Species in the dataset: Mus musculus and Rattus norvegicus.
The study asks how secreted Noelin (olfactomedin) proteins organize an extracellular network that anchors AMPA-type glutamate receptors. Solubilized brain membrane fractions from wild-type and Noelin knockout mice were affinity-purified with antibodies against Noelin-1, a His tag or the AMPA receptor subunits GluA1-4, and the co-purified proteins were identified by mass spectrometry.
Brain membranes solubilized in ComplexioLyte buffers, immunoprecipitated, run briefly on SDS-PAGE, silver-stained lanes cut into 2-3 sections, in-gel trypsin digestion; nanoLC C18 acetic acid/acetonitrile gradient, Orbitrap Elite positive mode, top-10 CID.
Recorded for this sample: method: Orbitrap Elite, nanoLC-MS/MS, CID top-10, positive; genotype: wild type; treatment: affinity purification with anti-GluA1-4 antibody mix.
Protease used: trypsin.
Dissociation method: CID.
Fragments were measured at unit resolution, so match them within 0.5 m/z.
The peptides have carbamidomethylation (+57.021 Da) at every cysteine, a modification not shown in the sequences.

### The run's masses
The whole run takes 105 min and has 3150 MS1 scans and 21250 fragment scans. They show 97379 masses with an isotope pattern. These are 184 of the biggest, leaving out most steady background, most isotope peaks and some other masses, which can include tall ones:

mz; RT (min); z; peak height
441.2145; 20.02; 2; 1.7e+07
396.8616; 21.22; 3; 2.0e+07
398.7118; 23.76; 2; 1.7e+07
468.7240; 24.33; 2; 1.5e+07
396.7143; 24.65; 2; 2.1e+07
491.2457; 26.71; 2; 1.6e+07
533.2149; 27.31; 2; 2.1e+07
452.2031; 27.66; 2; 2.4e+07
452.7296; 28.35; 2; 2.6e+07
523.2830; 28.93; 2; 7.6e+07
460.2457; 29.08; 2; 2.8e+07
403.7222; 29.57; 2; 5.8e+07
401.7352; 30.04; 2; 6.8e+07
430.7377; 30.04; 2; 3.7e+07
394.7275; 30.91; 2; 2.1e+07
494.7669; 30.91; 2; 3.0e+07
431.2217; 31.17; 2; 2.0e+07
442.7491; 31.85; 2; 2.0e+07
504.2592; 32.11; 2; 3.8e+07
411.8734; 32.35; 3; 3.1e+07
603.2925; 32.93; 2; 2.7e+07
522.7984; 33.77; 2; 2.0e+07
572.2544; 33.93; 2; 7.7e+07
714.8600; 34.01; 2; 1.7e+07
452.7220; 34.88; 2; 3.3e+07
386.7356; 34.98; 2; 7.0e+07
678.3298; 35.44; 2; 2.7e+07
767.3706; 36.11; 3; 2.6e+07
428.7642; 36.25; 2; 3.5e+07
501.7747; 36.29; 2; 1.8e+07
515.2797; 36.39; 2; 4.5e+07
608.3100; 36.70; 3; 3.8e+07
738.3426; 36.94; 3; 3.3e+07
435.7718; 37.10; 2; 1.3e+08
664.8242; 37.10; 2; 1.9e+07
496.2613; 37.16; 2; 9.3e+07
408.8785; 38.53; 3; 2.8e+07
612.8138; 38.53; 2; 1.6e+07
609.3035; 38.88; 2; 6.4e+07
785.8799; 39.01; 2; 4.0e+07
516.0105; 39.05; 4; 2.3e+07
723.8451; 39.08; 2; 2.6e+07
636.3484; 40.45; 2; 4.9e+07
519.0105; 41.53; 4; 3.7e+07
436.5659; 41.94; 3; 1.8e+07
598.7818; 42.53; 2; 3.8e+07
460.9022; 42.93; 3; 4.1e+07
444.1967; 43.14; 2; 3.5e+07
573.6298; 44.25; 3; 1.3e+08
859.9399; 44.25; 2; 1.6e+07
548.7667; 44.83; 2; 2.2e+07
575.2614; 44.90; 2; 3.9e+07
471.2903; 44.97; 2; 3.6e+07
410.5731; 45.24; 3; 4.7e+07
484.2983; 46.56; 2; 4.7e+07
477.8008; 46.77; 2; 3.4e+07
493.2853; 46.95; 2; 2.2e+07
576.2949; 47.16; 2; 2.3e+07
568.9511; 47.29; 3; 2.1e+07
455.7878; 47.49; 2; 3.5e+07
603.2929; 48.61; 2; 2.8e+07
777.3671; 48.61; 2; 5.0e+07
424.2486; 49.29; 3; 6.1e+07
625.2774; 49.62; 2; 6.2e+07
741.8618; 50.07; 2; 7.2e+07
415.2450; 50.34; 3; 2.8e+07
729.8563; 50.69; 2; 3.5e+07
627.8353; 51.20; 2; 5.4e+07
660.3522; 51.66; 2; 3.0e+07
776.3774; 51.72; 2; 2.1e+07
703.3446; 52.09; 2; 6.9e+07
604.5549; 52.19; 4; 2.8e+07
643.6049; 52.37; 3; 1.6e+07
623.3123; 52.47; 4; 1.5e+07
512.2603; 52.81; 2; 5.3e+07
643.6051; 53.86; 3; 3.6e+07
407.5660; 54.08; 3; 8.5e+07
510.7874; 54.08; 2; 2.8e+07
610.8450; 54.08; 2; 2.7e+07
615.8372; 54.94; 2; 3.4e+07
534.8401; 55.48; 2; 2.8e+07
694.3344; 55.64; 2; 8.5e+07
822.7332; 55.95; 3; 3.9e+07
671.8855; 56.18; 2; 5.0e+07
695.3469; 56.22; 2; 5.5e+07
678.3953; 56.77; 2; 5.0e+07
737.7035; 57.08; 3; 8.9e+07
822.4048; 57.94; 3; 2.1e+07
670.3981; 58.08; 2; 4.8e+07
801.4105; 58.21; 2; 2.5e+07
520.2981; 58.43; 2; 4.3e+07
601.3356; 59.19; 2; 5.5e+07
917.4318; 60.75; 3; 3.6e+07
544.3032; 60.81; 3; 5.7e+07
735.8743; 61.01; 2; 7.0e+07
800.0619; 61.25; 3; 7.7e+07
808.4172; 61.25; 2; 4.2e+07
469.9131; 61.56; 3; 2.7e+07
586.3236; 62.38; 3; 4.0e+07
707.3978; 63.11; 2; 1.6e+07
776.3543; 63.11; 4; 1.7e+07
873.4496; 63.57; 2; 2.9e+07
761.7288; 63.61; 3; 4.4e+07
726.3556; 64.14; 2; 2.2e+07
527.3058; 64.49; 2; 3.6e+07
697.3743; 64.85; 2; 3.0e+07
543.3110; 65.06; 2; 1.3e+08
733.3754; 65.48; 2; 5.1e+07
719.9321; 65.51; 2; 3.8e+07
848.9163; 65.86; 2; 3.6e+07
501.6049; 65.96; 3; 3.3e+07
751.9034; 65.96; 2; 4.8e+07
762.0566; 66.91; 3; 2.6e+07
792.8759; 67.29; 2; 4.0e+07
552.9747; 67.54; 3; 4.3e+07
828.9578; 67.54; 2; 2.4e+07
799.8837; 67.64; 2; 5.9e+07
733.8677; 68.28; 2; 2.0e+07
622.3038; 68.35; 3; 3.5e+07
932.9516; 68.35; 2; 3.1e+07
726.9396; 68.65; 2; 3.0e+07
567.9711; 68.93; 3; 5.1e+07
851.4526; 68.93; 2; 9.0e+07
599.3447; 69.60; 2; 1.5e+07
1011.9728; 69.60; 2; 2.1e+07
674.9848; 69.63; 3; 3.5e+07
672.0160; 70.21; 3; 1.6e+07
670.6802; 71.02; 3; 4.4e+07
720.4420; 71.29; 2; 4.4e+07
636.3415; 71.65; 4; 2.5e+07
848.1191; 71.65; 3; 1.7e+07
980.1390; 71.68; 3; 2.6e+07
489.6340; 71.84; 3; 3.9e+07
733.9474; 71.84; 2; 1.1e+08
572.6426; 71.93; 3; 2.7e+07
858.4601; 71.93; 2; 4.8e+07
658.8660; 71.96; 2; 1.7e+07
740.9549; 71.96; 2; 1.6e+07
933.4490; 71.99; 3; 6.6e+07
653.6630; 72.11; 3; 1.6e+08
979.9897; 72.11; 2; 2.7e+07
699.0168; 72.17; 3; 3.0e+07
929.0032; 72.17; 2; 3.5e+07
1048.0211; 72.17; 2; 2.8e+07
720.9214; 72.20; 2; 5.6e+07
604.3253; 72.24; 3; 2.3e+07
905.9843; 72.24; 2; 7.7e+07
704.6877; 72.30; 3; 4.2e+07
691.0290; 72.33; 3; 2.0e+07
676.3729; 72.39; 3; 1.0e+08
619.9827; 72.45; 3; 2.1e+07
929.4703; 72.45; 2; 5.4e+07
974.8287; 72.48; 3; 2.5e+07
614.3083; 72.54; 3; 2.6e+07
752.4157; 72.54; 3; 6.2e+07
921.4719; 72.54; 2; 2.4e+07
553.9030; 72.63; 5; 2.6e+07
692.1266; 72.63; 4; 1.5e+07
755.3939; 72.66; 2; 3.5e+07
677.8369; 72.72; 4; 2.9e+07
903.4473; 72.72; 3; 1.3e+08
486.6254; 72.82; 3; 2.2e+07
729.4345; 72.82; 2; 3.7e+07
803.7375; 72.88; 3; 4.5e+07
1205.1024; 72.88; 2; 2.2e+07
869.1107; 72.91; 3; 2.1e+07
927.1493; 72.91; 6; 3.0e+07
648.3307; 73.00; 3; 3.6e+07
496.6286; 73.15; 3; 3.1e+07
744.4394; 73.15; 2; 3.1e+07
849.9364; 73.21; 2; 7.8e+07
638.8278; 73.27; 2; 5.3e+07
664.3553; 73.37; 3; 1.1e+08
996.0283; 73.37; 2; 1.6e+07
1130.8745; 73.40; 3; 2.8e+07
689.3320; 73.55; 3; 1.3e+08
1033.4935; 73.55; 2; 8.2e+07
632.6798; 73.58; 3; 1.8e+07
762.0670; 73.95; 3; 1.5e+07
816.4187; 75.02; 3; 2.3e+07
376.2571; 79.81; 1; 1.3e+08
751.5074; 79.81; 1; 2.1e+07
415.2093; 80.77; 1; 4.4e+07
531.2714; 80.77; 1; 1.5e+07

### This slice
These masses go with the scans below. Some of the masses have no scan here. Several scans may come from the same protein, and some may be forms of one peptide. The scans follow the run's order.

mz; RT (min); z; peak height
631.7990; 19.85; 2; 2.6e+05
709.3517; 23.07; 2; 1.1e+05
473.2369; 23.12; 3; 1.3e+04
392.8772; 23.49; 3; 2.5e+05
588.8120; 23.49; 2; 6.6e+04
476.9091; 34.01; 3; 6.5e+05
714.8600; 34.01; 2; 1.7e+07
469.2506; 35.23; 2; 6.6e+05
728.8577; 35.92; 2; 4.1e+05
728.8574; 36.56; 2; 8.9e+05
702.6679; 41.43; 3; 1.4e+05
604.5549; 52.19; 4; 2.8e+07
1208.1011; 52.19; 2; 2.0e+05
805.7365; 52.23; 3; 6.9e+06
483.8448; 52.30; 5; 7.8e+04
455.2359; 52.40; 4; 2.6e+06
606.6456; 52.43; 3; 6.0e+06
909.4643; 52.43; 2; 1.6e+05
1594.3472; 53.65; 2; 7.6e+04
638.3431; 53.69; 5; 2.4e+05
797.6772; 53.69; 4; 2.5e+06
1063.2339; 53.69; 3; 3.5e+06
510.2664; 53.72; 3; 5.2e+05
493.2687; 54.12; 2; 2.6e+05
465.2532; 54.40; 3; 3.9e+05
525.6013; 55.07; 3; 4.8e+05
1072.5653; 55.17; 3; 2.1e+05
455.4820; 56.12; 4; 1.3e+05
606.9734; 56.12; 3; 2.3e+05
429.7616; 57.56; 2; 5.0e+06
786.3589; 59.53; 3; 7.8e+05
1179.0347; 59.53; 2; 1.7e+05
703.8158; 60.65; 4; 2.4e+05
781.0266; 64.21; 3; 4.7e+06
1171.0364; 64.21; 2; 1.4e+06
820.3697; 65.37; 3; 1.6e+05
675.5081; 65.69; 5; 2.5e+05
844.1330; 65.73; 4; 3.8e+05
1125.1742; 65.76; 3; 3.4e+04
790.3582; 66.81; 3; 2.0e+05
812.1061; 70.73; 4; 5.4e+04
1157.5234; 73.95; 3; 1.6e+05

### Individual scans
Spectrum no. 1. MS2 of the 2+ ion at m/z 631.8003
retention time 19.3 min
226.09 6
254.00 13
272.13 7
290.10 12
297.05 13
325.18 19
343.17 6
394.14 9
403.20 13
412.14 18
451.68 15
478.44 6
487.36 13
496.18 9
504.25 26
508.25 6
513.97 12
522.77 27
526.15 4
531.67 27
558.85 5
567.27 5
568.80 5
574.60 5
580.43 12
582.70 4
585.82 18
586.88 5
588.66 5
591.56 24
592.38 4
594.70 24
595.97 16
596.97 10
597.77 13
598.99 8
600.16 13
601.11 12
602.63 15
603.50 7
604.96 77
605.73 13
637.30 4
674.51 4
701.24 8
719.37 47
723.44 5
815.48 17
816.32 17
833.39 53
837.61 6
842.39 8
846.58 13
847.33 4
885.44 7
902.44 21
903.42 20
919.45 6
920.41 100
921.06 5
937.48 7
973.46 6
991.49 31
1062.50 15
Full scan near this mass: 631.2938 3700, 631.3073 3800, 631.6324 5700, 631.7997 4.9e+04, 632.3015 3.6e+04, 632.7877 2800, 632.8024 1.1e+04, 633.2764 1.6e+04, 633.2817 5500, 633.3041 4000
Fragment matches:
290.10	y2
403.20	y3
504.25	y4
719.37	y6
833.39	y7
920.41	y8
991.49	y9
496.18	y9²⁺
1062.50	y10
531.67	y10²⁺
567.27	y11²⁺
343.17	b4
816.32	y7-NH3
902.44	y8-H2O
254.00	b3-H2O
325.18	b4-H2O
412.14	b5-H2O
526.15	b6-H2O
842.39	b9-H2O
Match: EAAASNTNTLN(deam)R [very high]
Protein: Voltage-dependent calcium channel gamma-8 subunit (Cacng8, Q8VHW2)

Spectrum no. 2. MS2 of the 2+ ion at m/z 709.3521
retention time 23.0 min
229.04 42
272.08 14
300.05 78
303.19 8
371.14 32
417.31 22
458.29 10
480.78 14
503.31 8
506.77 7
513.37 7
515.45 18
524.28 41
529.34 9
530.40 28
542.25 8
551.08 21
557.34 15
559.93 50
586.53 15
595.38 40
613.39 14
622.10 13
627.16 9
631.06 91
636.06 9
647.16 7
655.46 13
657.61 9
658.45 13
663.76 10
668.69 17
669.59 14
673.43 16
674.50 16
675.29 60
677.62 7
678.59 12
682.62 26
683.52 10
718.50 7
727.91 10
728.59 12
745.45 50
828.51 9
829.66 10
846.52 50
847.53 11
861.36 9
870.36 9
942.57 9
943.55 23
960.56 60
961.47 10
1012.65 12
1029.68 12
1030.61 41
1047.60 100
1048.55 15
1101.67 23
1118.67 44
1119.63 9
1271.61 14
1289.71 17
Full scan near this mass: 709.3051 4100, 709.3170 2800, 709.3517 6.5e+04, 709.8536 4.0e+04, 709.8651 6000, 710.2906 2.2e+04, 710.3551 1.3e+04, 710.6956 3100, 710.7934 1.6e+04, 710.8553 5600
Fragment matches:
303.19	y2
417.31	y3
530.40	y4
745.45	y6
846.52	y7
960.56	y8
480.78	y8²⁺
1047.60	y9
524.28	y9²⁺
1118.67	y10
559.93	y10²⁺
595.38	y11²⁺
631.06	y12²⁺
229.04	b2
300.05	b3
371.14	b4
458.29	b5
673.43	b7
1271.61	b12
513.37	y4-NH3
613.39	y5-H2O
828.51	y7-H2O
942.57	y8-H2O
943.55	y8-NH3
1030.61	y9-NH3
870.36	b9-H2O
272.08	a3
847.53	y7 13C
961.47	y8 13C
1048.55	y9 13C
1119.63	y10 13C
Match: (fo)-EAAASNTNTLNRK [high]
Protein: Voltage-dependent calcium channel gamma-8 subunit (Cacng8, Q8VHW2)

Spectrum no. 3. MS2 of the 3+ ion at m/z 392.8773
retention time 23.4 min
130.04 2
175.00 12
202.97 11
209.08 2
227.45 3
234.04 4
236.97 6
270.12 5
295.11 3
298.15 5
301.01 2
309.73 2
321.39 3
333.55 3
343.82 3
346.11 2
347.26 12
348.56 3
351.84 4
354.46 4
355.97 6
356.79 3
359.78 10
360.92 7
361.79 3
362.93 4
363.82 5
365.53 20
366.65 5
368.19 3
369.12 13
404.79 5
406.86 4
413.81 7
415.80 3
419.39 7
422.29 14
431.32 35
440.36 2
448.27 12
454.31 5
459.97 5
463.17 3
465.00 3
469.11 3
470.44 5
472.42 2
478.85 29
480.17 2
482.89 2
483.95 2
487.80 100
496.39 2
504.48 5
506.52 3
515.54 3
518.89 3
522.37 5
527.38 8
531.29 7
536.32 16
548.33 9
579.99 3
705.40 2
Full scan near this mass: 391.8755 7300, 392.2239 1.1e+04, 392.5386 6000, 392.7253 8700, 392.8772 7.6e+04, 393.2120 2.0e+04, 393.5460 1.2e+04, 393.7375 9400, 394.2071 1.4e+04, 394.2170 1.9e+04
Fragment matches:
234.04	y2
347.26	y3
448.27	y4
705.40	y6
431.32	y7²⁺
487.80	y8²⁺
202.97	b2
365.53	b6²⁺
422.29	y7-H2O²⁺
478.85	y8-H2O²⁺
175.00	a2
Match: DSLREQTLSK [very high]
Protein: IQ motif and SEC7 domain-containing protein 1 (Iqsec1, Q8R0S2)

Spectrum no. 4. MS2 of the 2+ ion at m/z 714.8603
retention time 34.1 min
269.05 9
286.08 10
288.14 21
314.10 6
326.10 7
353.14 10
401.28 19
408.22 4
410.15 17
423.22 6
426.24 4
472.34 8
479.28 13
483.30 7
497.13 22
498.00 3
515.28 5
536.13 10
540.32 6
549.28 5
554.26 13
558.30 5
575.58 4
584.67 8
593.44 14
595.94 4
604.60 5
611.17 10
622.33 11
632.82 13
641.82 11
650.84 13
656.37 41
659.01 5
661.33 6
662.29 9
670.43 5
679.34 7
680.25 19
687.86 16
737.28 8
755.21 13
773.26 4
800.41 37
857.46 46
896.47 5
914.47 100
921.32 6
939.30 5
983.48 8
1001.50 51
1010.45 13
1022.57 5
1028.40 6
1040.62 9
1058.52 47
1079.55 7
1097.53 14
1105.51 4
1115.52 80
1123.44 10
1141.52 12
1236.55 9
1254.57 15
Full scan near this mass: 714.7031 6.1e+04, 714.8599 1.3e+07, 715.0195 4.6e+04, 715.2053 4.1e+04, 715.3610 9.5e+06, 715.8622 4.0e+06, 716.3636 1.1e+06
Fragment matches:
288.14	y2
401.28	y3
472.34	y4
656.37	y6
800.41	y8
857.46	y9
914.47	y10
1001.50	y11
1058.52	y12
1115.52	y13
558.30	y13²⁺
622.33	y15²⁺
650.84	y16²⁺
679.34	y17²⁺
314.10	b5
515.28	b8
773.26	b12
1028.40	b15
1141.52	b16
1254.57	b17
896.47	y10-H2O
983.48	y11-H2O
1097.53	y13-H2O
549.28	y13-H2O²⁺
641.82	y16-H2O²⁺
353.14	b6-H2O
410.15	b7-H2O
497.13	b8-H2O
554.26	b9-H2O
611.17	b10-H2O
755.21	b12-H2O
939.30	b14-H2O
1010.45	b15-H2O
1123.44	b16-H2O
1236.55	b17-H2O
286.08	a5
498.00	b8-H2O 13C
Match: AGGGAGGSGGSGPSAILR [very high]
Protein: Voltage-dependent calcium channel gamma-8 subunit (Cacng8, Q8VHW2)

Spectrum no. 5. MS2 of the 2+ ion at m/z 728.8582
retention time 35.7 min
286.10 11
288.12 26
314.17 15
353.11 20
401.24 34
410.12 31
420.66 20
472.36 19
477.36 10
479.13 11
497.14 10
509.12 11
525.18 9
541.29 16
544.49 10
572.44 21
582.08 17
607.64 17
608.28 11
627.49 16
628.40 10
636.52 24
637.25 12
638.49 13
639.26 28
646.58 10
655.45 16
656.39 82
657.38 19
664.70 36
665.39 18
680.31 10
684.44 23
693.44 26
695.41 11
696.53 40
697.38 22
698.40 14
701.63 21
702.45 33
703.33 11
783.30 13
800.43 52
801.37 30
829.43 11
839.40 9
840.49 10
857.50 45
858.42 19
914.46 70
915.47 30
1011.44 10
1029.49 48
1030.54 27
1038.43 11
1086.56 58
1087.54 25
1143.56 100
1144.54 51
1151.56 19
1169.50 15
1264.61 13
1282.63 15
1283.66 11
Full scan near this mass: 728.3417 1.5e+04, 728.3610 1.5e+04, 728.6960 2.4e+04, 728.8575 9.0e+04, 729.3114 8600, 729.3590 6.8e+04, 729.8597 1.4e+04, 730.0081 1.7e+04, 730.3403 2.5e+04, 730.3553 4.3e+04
Against scan 4, this peptide measures about 28.00 Da heavier. Recurring here: scan 4's b5, y2, y3, y4, y6, y8, y9 and y10. Shifted by that mass: scan 4's b16 to 1169.50, b17 to 1282.63, y11 to 1029.49, y12 to 1086.56, y13 to 1143.56.
Fragment matches:
288.12	y2
401.24	y3
472.36	y4
656.39	y6
800.43	y8
857.50	y9
914.46	y10
1029.49	y11
1086.56	y12
1143.56	y13
572.44	y13²⁺
636.52	y15²⁺
664.70	y16²⁺
693.44	y17²⁺
314.17	b5
1169.50	b16
1282.63	b17
541.29	y5-H2O
695.41	y7-H2O
353.11	b6-H2O
410.12	b7-H2O
525.18	b8-H2O
639.26	b10-H2O
783.30	b12-H2O
1038.43	b15-H2O
1151.56	b16-H2O
1264.61	b17-H2O
286.10	a5
657.38	y6 13C
858.42	y9 13C
915.47	y10 13C
1030.54	y11 13C
1087.54	y12 13C
1144.54	y13 13C
1283.66	b17 13C
Match: AGGGAGGS(fo)GGSGPSAILR [high]
Protein: Voltage-dependent calcium channel gamma-8 subunit (Cacng8, Q8VHW2)

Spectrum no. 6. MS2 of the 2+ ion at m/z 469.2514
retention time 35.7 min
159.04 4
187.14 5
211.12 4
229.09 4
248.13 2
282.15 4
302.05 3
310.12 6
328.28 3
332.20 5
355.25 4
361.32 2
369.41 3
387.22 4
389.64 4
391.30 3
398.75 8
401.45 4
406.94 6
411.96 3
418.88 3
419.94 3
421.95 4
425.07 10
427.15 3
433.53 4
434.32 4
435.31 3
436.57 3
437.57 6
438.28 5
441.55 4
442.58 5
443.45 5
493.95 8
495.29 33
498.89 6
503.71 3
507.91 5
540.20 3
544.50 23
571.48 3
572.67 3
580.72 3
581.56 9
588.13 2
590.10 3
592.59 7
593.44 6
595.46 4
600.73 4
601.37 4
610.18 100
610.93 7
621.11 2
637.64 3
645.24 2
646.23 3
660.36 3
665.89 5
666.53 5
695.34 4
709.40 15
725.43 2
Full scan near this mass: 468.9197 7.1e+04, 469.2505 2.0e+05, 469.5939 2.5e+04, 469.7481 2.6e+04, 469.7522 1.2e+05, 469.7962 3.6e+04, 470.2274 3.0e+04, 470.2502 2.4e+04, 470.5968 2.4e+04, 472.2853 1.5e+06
Fragment matches:
332.20	y3
495.29	y4
610.18	y5
709.40	y6
398.75	y7²⁺
229.09	b2
328.28	b3
211.12	b2-H2O
310.12	b3-H2O
425.07	b4-H2O
645.24	b6-H2O
Match: (fo)-LSVDYGKK [moderate]; or LS(fo)VDYGKK [very low]
Protein: Tubulin alpha-1A chain (Tuba1a, P68369) (or a close relative)

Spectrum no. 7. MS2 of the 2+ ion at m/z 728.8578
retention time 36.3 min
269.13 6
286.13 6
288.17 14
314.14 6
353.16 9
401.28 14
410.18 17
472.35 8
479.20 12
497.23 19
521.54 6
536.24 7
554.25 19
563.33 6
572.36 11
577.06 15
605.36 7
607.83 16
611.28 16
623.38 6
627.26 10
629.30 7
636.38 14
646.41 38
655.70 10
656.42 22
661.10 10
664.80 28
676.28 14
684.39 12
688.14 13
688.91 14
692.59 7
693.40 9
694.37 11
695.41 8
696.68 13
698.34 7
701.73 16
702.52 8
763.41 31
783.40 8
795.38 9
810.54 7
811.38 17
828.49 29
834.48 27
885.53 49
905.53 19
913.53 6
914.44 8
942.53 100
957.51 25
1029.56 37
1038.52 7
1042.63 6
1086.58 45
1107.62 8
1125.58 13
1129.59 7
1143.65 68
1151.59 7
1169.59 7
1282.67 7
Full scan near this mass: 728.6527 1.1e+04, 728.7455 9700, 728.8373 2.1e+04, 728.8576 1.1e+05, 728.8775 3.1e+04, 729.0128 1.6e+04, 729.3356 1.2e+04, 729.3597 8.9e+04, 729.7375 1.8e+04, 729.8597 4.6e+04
Same precursor as scan 5. A modification may sit on another residue here, which would move the fragments between the two sites. Recurring here: that scan's y4, y6, y11, y12, y13, y15²⁺, y16²⁺ and y17²⁺.
Fragment matches:
288.17	y2
401.28	y3
472.35	y4
656.42	y6
828.49	y8
885.53	y9
942.53	y10
1029.56	y11
1086.58	y12
1143.65	y13
607.83	y14²⁺
636.38	y15²⁺
664.80	y16²⁺
693.40	y17²⁺
314.14	b5
629.30	b10
1169.59	b16
1282.67	b17
810.54	y8-H2O
811.38	y8-NH3
1125.58	y13-H2O
563.33	y13-H2O²⁺
684.39	y17-H2O²⁺
353.16	b6-H2O
410.18	b7-H2O
497.23	b8-H2O
554.25	b9-H2O
611.28	b10-H2O
783.40	b12-H2O
1038.52	b15-H2O
1151.59	b16-H2O
286.13	a5
572.36	b9 or y13²⁺
Match: AGGGAGGSGGS(fo)GPSAILR [moderate]; or AGGGAGGSGGSGPS(fo)AILR [very low]
Protein: Voltage-dependent calcium channel gamma-8 subunit (Cacng8, Q8VHW2)

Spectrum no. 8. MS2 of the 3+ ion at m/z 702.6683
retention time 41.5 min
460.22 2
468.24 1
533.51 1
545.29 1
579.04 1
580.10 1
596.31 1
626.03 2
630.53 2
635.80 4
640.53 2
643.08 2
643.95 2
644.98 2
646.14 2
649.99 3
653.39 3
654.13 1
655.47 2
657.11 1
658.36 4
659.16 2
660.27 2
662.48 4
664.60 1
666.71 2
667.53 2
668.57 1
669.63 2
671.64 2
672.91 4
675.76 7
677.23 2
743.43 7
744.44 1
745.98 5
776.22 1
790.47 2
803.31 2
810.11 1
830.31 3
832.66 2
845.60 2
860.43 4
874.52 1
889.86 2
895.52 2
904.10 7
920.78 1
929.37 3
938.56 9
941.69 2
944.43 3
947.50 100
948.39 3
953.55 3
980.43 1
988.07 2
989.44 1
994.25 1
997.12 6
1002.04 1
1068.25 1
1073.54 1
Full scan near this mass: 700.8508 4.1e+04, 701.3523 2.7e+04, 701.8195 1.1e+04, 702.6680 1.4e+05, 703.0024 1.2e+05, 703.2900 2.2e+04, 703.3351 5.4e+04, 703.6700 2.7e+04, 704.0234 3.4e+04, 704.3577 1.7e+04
Fragment matches:
953.55	y8
745.98	y13²⁺
803.31	y14²⁺
860.43	y15²⁺
904.10	y16²⁺
947.50	y17²⁺
997.12	y18²⁺
658.36	y6-NH3
938.56	y17-H2O²⁺
659.16	y6-NH3 13C
Match: IVSSNDVGHDEYS(fo)TQSLVK [moderate]; or IVSSNDVGHDEYSTQS(fo)LVK [very low]; or IVSSNDVGHDEYST(fo)QSLVK [very low]
Protein: Spectrin beta chain, non-erythrocytic 1 (Sptbn1, Q62261)

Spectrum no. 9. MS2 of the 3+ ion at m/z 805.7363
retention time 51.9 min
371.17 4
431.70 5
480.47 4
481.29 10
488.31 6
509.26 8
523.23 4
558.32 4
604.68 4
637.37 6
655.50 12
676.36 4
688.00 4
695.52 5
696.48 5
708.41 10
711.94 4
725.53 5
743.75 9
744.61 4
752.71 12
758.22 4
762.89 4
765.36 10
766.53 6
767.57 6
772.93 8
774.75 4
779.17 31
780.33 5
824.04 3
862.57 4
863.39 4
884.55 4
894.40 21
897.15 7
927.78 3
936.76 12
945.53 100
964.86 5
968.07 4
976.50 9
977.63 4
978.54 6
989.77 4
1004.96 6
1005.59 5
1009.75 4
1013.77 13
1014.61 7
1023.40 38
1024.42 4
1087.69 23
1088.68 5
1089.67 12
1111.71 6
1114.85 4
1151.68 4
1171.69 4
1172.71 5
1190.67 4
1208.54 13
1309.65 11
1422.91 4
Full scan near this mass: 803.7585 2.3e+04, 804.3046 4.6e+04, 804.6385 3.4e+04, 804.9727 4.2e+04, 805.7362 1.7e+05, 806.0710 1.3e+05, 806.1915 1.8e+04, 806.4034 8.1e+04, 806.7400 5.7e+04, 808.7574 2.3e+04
Fragment matches:
523.23	y4
637.37	y5
708.41	y6
779.17	y7
894.40	y8
1023.40	y9
1151.68	y10
1208.54	y11
1309.65	y12
655.50	y12²⁺
711.94	y13²⁺
897.15	y16²⁺
945.53	y17²⁺
1013.77	y18²⁺
1087.69	y19²⁺
936.76	y17-H2O²⁺
509.26	b4-NH3
863.39	b7-NH3
976.50	b8-NH3
1089.67	b9-NH3
752.71	b13-H2O²⁺
780.33	y7 13C
977.63	b8-NH3 13C
1024.42	y9 13C
Match: QLFHPEQLITGKEDAANNYAR [very high]
Protein: Tubulin alpha-1A chain (Tuba1a, P68369) (or a close relative)

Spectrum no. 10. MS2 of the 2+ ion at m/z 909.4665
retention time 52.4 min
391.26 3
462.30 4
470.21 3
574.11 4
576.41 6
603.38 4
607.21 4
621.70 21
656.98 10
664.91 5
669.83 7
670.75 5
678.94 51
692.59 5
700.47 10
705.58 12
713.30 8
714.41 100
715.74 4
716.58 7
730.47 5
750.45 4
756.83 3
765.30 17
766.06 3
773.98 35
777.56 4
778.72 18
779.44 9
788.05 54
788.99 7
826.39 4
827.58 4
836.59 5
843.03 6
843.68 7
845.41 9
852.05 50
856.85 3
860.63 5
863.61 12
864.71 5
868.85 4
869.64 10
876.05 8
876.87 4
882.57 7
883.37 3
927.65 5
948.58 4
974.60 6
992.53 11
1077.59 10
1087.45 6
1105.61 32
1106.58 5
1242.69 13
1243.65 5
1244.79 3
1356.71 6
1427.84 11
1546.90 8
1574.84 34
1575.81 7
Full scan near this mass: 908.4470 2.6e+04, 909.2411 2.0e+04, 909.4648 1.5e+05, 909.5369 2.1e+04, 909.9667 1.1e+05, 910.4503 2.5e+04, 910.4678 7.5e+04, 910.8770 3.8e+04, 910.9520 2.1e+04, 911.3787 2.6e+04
Fragment matches:
391.26	y3
462.30	y4
576.41	y5
713.30	y6
826.39	y7
927.65	y8
1546.90	y15
773.98	y15²⁺
852.05	y16²⁺
992.53	b10
1105.61	b11
1242.69	b12
1356.71	b13
678.94	b13²⁺
1427.84	b14
714.41	b14²⁺
1574.84	b15
788.05	b15²⁺
974.60	b10-H2O
705.58	b14-H2O²⁺
603.38	a7
750.45	a8
1077.59	a11
1106.58	b11 13C
1243.65	b12 13C
1575.81	b15 13C
Match: DRGSSAGFLTLHNAFPK [very high]
Protein: Voltage-dependent calcium channel gamma-8 subunit (Cacng8, Q8VHW2)

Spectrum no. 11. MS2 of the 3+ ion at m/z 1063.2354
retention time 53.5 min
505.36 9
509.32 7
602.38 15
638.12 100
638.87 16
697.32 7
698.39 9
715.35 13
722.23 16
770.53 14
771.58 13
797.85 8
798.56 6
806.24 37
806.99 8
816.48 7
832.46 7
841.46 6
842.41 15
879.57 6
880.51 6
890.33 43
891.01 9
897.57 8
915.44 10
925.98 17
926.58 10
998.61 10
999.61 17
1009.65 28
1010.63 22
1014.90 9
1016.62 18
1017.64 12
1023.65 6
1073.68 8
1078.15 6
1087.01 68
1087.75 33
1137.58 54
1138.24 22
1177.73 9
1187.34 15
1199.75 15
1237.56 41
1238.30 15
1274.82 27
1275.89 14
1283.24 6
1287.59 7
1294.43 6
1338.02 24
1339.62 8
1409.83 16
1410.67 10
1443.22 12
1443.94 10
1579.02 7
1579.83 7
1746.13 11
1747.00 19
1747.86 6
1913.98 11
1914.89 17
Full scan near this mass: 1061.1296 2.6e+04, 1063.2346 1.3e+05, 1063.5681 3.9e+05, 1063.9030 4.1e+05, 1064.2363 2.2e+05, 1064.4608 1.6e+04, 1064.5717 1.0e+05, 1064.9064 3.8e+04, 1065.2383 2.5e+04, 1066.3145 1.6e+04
Fragment matches:
505.36	y5
602.38	y6
770.53	y8
1009.65	y11
1177.73	y13
1274.82	y14
638.12	y14²⁺
722.23	y16²⁺
806.24	y18²⁺
890.33	y20²⁺
925.98	y21²⁺
1087.01	y25²⁺
1137.58	y26²⁺
1237.56	y28²⁺
715.35	b8
816.48	b9
915.44	b10
1016.62	b11
1073.68	b12
1409.83	b16
1746.13	b20
1913.98	b22
832.46	y19-H2O²⁺
798.56	b9-H2O
897.57	b10-H2O
998.61	b11-H2O
999.61	b11-NH3
1010.63	y11 13C
1017.64	b11 13C
1275.89	y14 13C
1410.67	b16 13C
Match: EAASGVTVTVTGPPAAPAPAPAPPAPAAPAPGTLSK [high]
Protein: Voltage-dependent calcium channel gamma-8 subunit (Cacng8, Q8VHW2)

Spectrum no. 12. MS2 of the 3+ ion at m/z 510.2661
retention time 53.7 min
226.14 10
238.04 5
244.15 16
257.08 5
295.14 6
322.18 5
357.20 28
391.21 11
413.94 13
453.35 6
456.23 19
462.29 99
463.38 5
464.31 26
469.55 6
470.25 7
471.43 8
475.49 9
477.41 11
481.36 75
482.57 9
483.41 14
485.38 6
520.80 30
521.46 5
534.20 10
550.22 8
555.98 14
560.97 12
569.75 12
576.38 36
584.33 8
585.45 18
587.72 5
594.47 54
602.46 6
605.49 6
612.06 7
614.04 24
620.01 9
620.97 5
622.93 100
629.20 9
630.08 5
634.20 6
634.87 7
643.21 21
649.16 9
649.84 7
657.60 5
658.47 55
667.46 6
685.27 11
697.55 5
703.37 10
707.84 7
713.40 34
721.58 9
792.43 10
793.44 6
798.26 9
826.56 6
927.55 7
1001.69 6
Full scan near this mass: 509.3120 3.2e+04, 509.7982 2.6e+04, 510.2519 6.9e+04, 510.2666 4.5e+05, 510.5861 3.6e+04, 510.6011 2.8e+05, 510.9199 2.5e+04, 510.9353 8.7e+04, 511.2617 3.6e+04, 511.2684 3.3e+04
Fragment matches:
244.15	y2
391.21	y3
462.29	y4
576.38	y5
713.40	y6
357.20	y6²⁺
826.56	y7
413.94	y7²⁺
927.55	y8
464.31	y8²⁺
520.80	y9²⁺
594.47	y10²⁺
622.93	y11²⁺
658.47	y12²⁺
703.37	b8
477.41	b10²⁺
534.20	b11²⁺
569.75	b12²⁺
643.21	b13²⁺
226.14	y2-H2O
585.45	y10-H2O²⁺
614.04	y11-H2O²⁺
584.33	b7-H2O
560.97	b12-H2O²⁺
463.38	y4 13C
Match: GS(-h2o)SAGFLTLHNAFPK [low]; or GSS(-h2o)AGFLTLHNAFPK [low]
Protein: Voltage-dependent calcium channel gamma-8 subunit (Cacng8, Q8VHW2)

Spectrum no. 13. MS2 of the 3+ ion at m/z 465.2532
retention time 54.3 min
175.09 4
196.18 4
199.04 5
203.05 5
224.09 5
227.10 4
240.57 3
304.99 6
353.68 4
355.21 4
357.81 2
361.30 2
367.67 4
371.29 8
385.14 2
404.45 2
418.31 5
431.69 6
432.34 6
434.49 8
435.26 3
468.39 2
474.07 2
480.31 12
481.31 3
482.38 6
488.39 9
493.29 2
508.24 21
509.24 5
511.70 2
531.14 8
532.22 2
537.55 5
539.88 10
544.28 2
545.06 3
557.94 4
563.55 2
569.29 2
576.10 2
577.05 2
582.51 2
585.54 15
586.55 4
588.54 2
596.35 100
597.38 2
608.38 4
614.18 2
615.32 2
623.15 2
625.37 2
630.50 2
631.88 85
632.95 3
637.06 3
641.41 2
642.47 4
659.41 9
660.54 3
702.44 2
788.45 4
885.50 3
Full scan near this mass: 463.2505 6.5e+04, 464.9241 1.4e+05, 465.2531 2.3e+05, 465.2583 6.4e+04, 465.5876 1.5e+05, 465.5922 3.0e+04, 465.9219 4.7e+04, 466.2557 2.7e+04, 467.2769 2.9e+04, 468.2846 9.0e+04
Fragment matches:
418.31	y4
659.41	y6
788.45	y7
885.50	y8
585.54	y10²⁺
432.34	b7²⁺
355.21	b3-NH3
660.54	y6 13C
Match: Q(-nh3)LFHPEQLITGK [low]; or QLFHPEQ(-nh3)LITGK [very low]
Protein: Tubulin alpha-1A chain (Tuba1a, P68369) (or a close relative), if the peptide is right

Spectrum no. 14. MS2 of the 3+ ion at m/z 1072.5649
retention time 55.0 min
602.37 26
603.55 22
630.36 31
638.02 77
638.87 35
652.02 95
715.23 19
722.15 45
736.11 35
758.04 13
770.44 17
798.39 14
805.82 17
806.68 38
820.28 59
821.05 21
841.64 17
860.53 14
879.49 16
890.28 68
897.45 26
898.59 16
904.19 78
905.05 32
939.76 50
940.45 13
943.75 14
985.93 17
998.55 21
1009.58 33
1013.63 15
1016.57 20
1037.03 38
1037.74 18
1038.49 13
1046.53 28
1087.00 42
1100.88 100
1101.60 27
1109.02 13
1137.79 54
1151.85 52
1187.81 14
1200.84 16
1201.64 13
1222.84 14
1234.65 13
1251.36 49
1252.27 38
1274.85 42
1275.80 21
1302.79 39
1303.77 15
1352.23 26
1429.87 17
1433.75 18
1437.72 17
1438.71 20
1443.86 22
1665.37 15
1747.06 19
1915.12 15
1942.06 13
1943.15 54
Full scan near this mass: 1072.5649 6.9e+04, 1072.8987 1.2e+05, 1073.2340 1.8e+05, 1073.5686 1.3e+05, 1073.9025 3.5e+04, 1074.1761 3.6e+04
Fragment matches: -
Match: unidentified

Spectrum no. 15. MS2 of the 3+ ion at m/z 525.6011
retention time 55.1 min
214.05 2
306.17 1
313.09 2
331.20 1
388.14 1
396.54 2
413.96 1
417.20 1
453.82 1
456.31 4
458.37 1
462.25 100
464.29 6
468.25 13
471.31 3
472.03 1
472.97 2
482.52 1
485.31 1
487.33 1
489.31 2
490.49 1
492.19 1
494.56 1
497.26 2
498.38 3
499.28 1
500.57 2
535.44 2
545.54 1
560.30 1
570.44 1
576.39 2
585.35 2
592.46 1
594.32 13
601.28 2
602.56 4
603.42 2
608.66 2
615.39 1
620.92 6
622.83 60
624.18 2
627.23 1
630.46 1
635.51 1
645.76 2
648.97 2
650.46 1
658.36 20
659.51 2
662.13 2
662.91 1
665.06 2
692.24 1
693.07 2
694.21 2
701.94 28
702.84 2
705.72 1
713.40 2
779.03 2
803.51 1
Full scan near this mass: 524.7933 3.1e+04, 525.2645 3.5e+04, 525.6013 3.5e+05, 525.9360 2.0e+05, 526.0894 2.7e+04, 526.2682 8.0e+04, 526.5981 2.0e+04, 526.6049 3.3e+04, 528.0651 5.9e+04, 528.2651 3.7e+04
Fragment matches:
462.25	y4
576.39	y5
713.40	y6
464.29	y8²⁺
594.32	y10²⁺
622.83	y11²⁺
658.36	y12²⁺
701.94	y13²⁺
468.25	y13³⁺
585.35	y10-H2O²⁺
693.07	y13-H2O²⁺
313.09	b4-H2O
Match: (fo)-GSSAGFLTLHNAFPK [low]; or GS(fo)SAGFLTLHNAFPK [low]
Protein: Voltage-dependent calcium channel gamma-8 subunit (Cacng8, Q8VHW2)

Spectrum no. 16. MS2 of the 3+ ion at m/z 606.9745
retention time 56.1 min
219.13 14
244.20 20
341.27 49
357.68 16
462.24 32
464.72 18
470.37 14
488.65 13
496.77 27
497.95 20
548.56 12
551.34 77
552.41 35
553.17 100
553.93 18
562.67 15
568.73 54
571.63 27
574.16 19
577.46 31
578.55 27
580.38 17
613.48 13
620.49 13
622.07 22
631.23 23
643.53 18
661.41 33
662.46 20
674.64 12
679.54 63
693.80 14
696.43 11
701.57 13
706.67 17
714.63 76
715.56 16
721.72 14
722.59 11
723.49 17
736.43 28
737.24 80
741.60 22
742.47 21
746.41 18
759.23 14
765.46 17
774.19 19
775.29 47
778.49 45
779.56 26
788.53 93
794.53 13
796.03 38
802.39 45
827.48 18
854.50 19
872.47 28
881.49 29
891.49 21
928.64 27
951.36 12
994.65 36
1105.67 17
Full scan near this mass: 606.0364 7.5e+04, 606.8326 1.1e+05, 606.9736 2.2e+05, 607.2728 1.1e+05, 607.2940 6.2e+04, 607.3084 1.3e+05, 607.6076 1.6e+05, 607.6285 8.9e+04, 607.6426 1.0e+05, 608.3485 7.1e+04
Relative to scan 10, the neutral mass is about 0.98 Da heavier. Recurring here: that scan's b11, b15²⁺ and y4.
Fragment matches:
462.24	y4
577.46	y5
714.63	y6
827.48	y7
928.64	y8
568.73	y16³⁺
778.49	b8
891.49	b9
1105.67	b11
553.17	b11²⁺
622.07	b12²⁺
679.54	b13²⁺
788.53	b15²⁺
696.43	y6-H2O
244.20	y2 or a2
715.56	y6 13C
779.56	b8 13C
Match: DRGSSAGFLTLHN(deam)AFPK [very high]
Protein: Voltage-dependent calcium channel gamma-8 subunit (Cacng8, Q8VHW2)

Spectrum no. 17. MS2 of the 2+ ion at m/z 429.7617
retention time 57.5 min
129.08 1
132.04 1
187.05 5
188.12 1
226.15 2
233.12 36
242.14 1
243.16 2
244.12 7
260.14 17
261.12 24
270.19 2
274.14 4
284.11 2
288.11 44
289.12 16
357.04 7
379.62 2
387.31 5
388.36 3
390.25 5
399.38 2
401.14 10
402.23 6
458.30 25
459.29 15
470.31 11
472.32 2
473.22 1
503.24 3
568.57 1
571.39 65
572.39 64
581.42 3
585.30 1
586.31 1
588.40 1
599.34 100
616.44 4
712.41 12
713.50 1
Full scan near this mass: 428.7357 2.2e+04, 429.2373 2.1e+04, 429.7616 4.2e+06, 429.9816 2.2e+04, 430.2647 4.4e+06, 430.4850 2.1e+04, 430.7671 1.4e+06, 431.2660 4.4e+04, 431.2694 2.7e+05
Fragment matches:
274.14	y2
387.31	y3
458.30	y4
571.39	y5
288.11	b2
401.14	b3
472.32	b4
585.30	b5
260.14	a2
Match: TWLALVR [moderate]

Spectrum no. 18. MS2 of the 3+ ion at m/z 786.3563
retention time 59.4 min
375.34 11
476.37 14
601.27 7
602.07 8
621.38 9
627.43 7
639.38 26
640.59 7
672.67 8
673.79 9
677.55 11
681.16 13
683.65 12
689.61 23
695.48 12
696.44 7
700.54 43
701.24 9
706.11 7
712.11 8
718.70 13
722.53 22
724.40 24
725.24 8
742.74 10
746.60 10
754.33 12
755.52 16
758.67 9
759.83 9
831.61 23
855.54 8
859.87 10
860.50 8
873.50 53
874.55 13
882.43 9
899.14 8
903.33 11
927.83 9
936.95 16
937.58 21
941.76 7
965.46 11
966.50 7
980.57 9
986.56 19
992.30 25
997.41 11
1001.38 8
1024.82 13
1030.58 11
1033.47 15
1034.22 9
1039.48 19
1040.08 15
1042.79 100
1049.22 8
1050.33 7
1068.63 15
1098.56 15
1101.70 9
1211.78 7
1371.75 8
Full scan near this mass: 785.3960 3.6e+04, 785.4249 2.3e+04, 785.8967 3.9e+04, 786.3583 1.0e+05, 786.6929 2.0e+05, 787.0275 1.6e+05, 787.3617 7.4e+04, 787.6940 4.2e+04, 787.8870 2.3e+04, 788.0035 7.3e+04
Fragment matches:
375.34	y3
476.37	y4
873.50	y7
986.56	y8
1101.70	y9
602.07	y10²⁺
681.16	y12²⁺
754.33	y13²⁺
831.61	y15²⁺
936.95	y18²⁺
965.46	y19²⁺
1042.79	y21²⁺
997.41	b12
1068.63	b13
1371.75	b16
941.76	b20²⁺
992.30	b21²⁺
677.55	b16-H2O²⁺
621.38	b8-H2O or y5-H2O
639.38	y5 or b8
859.87	b19²⁺ or y16²⁺
874.55	y7 13C
Match: DASPGGPGGPGFASTDISM(ox)YTLSR [very high]
Protein: Voltage-dependent calcium channel gamma-8 subunit (Cacng8, Q8VHW2)

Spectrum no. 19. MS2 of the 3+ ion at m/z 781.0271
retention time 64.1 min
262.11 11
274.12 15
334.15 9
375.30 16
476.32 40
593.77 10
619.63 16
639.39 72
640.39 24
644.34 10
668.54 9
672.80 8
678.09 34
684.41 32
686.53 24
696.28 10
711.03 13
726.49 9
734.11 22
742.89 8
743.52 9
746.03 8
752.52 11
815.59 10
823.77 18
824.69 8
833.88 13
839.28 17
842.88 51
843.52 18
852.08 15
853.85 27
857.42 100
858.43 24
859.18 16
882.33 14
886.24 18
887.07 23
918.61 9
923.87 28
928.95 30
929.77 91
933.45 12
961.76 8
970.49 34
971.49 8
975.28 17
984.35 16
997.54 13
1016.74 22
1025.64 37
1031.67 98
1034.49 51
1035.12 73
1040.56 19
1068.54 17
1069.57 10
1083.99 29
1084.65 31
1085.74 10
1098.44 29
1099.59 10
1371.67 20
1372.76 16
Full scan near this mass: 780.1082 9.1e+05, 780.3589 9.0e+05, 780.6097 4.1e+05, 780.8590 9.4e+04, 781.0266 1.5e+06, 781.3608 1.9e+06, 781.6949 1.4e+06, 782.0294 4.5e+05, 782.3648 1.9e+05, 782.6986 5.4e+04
Relative to scan 18, the neutral mass is about 15.99 Da lighter. Recurring here: that scan's b12, b13, b16, y3 and y4. Shifted by that mass, divided by the ion's charge: that scan's b20²⁺ to 933.45, y7 to 857.42, y8 to 970.49, y12²⁺ to 672.80, y15²⁺ to 823.77.
Fragment matches:
262.11	y2
375.30	y3
476.32	y4
639.39	y5
857.42	y7
970.49	y8
672.80	y12²⁺
823.77	y15²⁺
928.95	y18²⁺
1034.49	y21²⁺
274.12	b3
696.28	b9
997.54	b12
1068.54	b13
1371.67	b16
686.53	b16²⁺
742.89	b17²⁺
933.45	b20²⁺
1040.56	b22²⁺
1083.99	b23²⁺
1025.64	y21-H2O²⁺
734.11	b17-H2O²⁺
1031.67	b22-H2O²⁺
852.08	y16²⁺ or b19²⁺
640.39	y5 13C
858.43	y7 13C
971.49	y8 13C
1069.57	b13 13C
1372.76	b16 13C
Match: DASPGGPGGPGFASTDISMYTLSR [very high]
Protein: Voltage-dependent calcium channel gamma-8 subunit (Cacng8, Q8VHW2)

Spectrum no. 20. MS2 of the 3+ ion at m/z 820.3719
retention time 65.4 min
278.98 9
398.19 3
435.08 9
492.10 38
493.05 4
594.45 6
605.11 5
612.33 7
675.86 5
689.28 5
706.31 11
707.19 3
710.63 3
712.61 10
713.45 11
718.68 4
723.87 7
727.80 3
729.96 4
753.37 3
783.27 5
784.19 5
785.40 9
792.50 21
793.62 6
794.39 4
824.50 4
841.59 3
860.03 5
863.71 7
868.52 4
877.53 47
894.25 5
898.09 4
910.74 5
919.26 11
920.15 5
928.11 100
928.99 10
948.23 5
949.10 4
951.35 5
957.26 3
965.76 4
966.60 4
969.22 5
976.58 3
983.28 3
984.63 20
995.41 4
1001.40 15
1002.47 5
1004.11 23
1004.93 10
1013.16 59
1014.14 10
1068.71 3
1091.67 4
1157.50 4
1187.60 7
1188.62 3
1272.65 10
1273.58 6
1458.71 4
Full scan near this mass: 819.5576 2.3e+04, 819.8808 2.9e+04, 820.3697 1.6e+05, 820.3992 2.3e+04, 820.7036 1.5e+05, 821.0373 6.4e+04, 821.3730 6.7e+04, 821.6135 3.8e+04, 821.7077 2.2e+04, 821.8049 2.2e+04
Fragment matches:
398.19	y3
612.33	y5
713.45	y6
841.59	y7
1001.40	y8
1187.60	y9
723.87	y11²⁺
792.50	y12²⁺
877.53	y14²⁺
928.11	y15²⁺
984.63	y16²⁺
1013.16	y17²⁺
1068.71	y18²⁺
435.08	b3
492.10	b4
605.11	b5
706.31	b6
1272.65	b11
1458.71	b12
729.96	b12²⁺
824.50	y7-NH3
1004.11	y17-H2O²⁺
689.28	b6-NH3
995.41	b9-H2O
919.26	y15-H2O²⁺ or y15-NH3²⁺
493.05	b4 13C
707.19	b6 13C
1002.47	y8 13C
1188.62	y9 13C
1273.58	b11 13C
Match: CYQ(-nh3)GLTGLHCVWCQTTLHNK [moderate]
Protein: Diacylglycerol kinase beta (Dgkb, Q6NS52), if the peptide is right

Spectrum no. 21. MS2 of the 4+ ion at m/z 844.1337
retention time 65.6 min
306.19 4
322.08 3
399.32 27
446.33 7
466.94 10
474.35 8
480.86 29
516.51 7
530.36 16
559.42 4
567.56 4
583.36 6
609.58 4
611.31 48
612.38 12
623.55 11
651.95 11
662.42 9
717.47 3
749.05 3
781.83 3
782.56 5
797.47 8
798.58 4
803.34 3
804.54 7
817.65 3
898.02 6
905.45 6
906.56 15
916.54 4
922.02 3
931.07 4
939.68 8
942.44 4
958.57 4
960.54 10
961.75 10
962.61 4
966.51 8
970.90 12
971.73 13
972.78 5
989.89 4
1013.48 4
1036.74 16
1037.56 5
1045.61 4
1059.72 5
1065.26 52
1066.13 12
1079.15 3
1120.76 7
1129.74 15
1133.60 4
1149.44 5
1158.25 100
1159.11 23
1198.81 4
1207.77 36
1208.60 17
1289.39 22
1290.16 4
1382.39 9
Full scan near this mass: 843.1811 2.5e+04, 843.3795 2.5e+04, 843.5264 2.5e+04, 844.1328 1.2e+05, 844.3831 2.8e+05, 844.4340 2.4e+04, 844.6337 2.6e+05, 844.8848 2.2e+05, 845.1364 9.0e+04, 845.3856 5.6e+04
Fragment matches:
662.42	y6
1133.60	y10
567.56	y10²⁺
749.05	y13²⁺
970.90	y17²⁺
1036.74	y18²⁺
1065.26	y19²⁺
1129.74	y20²⁺
1158.25	y21²⁺
1207.77	y22²⁺
1289.39	y23²⁺
1382.39	y24²⁺
474.35	b4
611.31	b5
306.19	b5²⁺
797.47	b6
399.32	b6²⁺
960.54	b7
480.86	b7²⁺
1059.72	b8
530.36	b8²⁺
623.55	b10²⁺
651.95	b11²⁺
717.47	b12²⁺
939.68	b16²⁺
1045.61	y9-NH3
906.56	y8 or y16²⁺
612.38	b5 13C
798.58	b6 13C
Match: RAFVHWYVGEGMEEGEFSEAREDMAALEK [very high]
Protein: Tubulin alpha-1A chain (Tuba1a, P68369) (or a close relative)

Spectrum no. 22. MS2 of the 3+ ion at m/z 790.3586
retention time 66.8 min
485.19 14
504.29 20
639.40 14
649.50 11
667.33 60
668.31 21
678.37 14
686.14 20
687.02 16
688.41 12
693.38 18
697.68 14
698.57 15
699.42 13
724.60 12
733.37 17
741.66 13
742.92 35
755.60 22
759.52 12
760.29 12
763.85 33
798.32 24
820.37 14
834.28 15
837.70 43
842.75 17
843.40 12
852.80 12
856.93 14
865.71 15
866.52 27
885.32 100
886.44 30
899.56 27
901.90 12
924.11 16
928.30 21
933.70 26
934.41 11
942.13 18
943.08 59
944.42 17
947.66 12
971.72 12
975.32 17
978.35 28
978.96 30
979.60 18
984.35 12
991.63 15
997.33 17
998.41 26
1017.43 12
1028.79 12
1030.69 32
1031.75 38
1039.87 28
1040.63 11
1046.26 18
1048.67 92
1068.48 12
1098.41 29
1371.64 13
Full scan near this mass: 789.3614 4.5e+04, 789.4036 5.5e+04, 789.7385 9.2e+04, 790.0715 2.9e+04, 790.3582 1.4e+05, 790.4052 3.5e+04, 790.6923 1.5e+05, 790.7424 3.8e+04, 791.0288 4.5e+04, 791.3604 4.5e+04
Compared with scan 19, the neutral mass is about 27.99 Da heavier. Shared peaks include scan 19's b12, b13, b16²⁺ and b17²⁺. Moved by the same mass, divided by the ion's charge: that scan's b23²⁺ to 1098.41, y4 to 504.29, y5 to 667.33, y7 to 885.32, y8 to 998.41.
Fragment matches:
504.29	y4
667.33	y5
798.32	y6
885.32	y7
998.41	y8
837.70	y15²⁺
943.08	y18²⁺
971.72	y19²⁺
1048.67	y21²⁺
485.19	b6
997.33	b12
1068.48	b13
686.14	b16²⁺
742.92	b17²⁺
984.35	b21²⁺
1098.41	b23²⁺
1031.75	b22-H2O²⁺
668.31	y5 13C
886.44	y7 13C
Match: DASPGGPGGPGFASTDISMYTLS(fo)R [moderate]; or DASPGGPGGPGFASTDISMYT(fo)LSR [very low]
Protein: Voltage-dependent calcium channel gamma-8 subunit (Cacng8, Q8VHW2)

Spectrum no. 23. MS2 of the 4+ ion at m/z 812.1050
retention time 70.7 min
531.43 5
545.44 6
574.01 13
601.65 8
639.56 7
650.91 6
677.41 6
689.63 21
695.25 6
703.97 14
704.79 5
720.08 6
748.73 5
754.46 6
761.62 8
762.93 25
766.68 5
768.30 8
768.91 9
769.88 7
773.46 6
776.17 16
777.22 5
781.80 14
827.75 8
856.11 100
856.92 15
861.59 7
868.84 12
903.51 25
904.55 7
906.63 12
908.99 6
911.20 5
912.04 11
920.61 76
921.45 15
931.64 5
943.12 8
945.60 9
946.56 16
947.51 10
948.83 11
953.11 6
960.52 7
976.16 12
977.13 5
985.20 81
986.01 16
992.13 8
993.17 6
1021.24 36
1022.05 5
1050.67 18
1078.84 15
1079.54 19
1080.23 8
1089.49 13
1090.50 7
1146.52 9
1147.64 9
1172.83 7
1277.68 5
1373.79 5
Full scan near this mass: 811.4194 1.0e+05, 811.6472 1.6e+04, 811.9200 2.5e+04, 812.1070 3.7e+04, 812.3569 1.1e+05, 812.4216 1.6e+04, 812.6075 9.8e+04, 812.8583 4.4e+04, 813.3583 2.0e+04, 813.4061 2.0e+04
Fragment matches:
531.43	y5
906.63	y8
689.63	y12²⁺
856.11	y15²⁺
920.61	y16²⁺
985.20	y17²⁺
1050.67	y18²⁺
1078.84	y19²⁺
781.80	y21³⁺
903.51	b7
960.52	b8
1089.49	b9
545.44	b9²⁺
1146.52	b10
574.01	b10²⁺
1277.68	b11
703.97	b12²⁺
861.59	b15²⁺
976.16	y17-H2O²⁺
762.93	y20³⁺ or y13²⁺
904.55	b7 13C
1090.50	b9 13C
Match: AFVHWYVGEGMEEGEFS(fo)EAREDMAALEK [moderate]
Protein: Tubulin alpha-1A chain (Tuba1a, P68369) (or a close relative), if the peptide is right

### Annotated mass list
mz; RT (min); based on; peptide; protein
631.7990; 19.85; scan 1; EAAASNTNTLN(deam)R; Cacng8
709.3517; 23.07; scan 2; (fo)-EAAASNTNTLNRK; Cacng8
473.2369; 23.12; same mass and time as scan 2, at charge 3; (fo)-EAAASNTNTLNRK; Cacng8
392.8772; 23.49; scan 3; DSLREQTLSK; Iqsec1
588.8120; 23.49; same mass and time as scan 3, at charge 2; DSLREQTLSK; Iqsec1
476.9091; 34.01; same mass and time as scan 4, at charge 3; AGGGAGGSGGSGPSAILR; Cacng8
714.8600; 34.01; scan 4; AGGGAGGSGGSGPSAILR; Cacng8
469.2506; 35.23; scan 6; (fo)-LSVDYGKK (site uncertain); Tuba1a (or a close relative)
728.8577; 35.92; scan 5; AGGGAGGS(fo)GGSGPSAILR; Cacng8
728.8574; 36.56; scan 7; AGGGAGGSGGS(fo)GPSAILR (site uncertain); Cacng8
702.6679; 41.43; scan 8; IVSSNDVGHDEYS(fo)TQSLVK (site uncertain); Sptbn1
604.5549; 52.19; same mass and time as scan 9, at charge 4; QLFHPEQLITGKEDAANNYAR; Tuba1a (or a close relative)
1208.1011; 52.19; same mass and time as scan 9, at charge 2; QLFHPEQLITGKEDAANNYAR; Tuba1a (or a close relative)
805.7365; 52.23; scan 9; QLFHPEQLITGKEDAANNYAR; Tuba1a (or a close relative)
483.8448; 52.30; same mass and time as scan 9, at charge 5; QLFHPEQLITGKEDAANNYAR; Tuba1a (or a close relative)
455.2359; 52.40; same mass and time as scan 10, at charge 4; DRGSSAGFLTLHNAFPK; Cacng8
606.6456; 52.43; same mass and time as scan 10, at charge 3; DRGSSAGFLTLHNAFPK; Cacng8
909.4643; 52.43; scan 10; DRGSSAGFLTLHNAFPK; Cacng8
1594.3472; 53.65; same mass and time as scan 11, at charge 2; EAASGVTVTVTGPPAAPAPAPAPPAPAAPAPGTLSK; Cacng8
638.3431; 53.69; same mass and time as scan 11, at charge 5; EAASGVTVTVTGPPAAPAPAPAPPAPAAPAPGTLSK; Cacng8
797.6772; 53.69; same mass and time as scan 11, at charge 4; EAASGVTVTVTGPPAAPAPAPAPPAPAAPAPGTLSK; Cacng8
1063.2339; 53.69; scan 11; EAASGVTVTVTGPPAAPAPAPAPPAPAAPAPGTLSK; Cacng8
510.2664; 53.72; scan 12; GS(-h2o)SAGFLTLHNAFPK (site uncertain); Cacng8
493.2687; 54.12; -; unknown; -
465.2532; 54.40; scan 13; Q(-nh3)LFHPEQLITGK (uncertain); Tuba1a (or a close relative), if the peptide is right
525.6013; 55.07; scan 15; (fo)-GSSAGFLTLHNAFPK (site uncertain); Cacng8
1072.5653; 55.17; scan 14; unknown; -
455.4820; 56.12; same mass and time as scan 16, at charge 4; DRGSSAGFLTLHN(deam)AFPK; Cacng8
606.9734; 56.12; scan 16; DRGSSAGFLTLHN(deam)AFPK; Cacng8
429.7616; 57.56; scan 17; TWLALVR (uncertain); -
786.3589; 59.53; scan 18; DASPGGPGGPGFASTDISM(ox)YTLSR; Cacng8
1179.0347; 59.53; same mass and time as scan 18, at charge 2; DASPGGPGGPGFASTDISM(ox)YTLSR; Cacng8
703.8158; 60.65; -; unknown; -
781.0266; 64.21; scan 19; DASPGGPGGPGFASTDISMYTLSR; Cacng8
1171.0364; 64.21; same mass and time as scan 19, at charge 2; DASPGGPGGPGFASTDISMYTLSR; Cacng8
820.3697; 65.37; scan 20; CYQ(-nh3)GLTGLHCVWCQTTLHNK (uncertain); Dgkb, if the peptide is right
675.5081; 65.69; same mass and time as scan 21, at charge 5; RAFVHWYVGEGMEEGEFSEAREDMAALEK; Tuba1a (or a close relative)
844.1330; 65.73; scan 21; RAFVHWYVGEGMEEGEFSEAREDMAALEK; Tuba1a (or a close relative)
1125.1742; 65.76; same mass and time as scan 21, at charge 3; RAFVHWYVGEGMEEGEFSEAREDMAALEK; Tuba1a (or a close relative)
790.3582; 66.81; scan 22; DASPGGPGGPGFASTDISMYTLS(fo)R (site uncertain); Cacng8
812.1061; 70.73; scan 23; AFVHWYVGEGMEEGEFS(fo)EAREDMAALEK (uncertain); Tuba1a (or a close relative), if the peptide is right
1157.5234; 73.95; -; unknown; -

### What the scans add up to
- Scans 1, 2, 4, 5, 7, 10, 11, 12, 15, 16, 18, 19 and 22: 7 peptides of Voltage-dependent calcium channel gamma-8 subunit (Cacng8, Q8VHW2). These scans cover residues 244-261, 288-311 and 354-419 of its 423 residues.
- Scans 6, 9 and 21: 3 peptides of Tubulin alpha-1A chain (Tuba1a, P68369). These scans cover residues 85-105, 157-164 and 402-430 of its 451 residues. Each could also come from a close relative. Scans 13 and 23 may belong here too.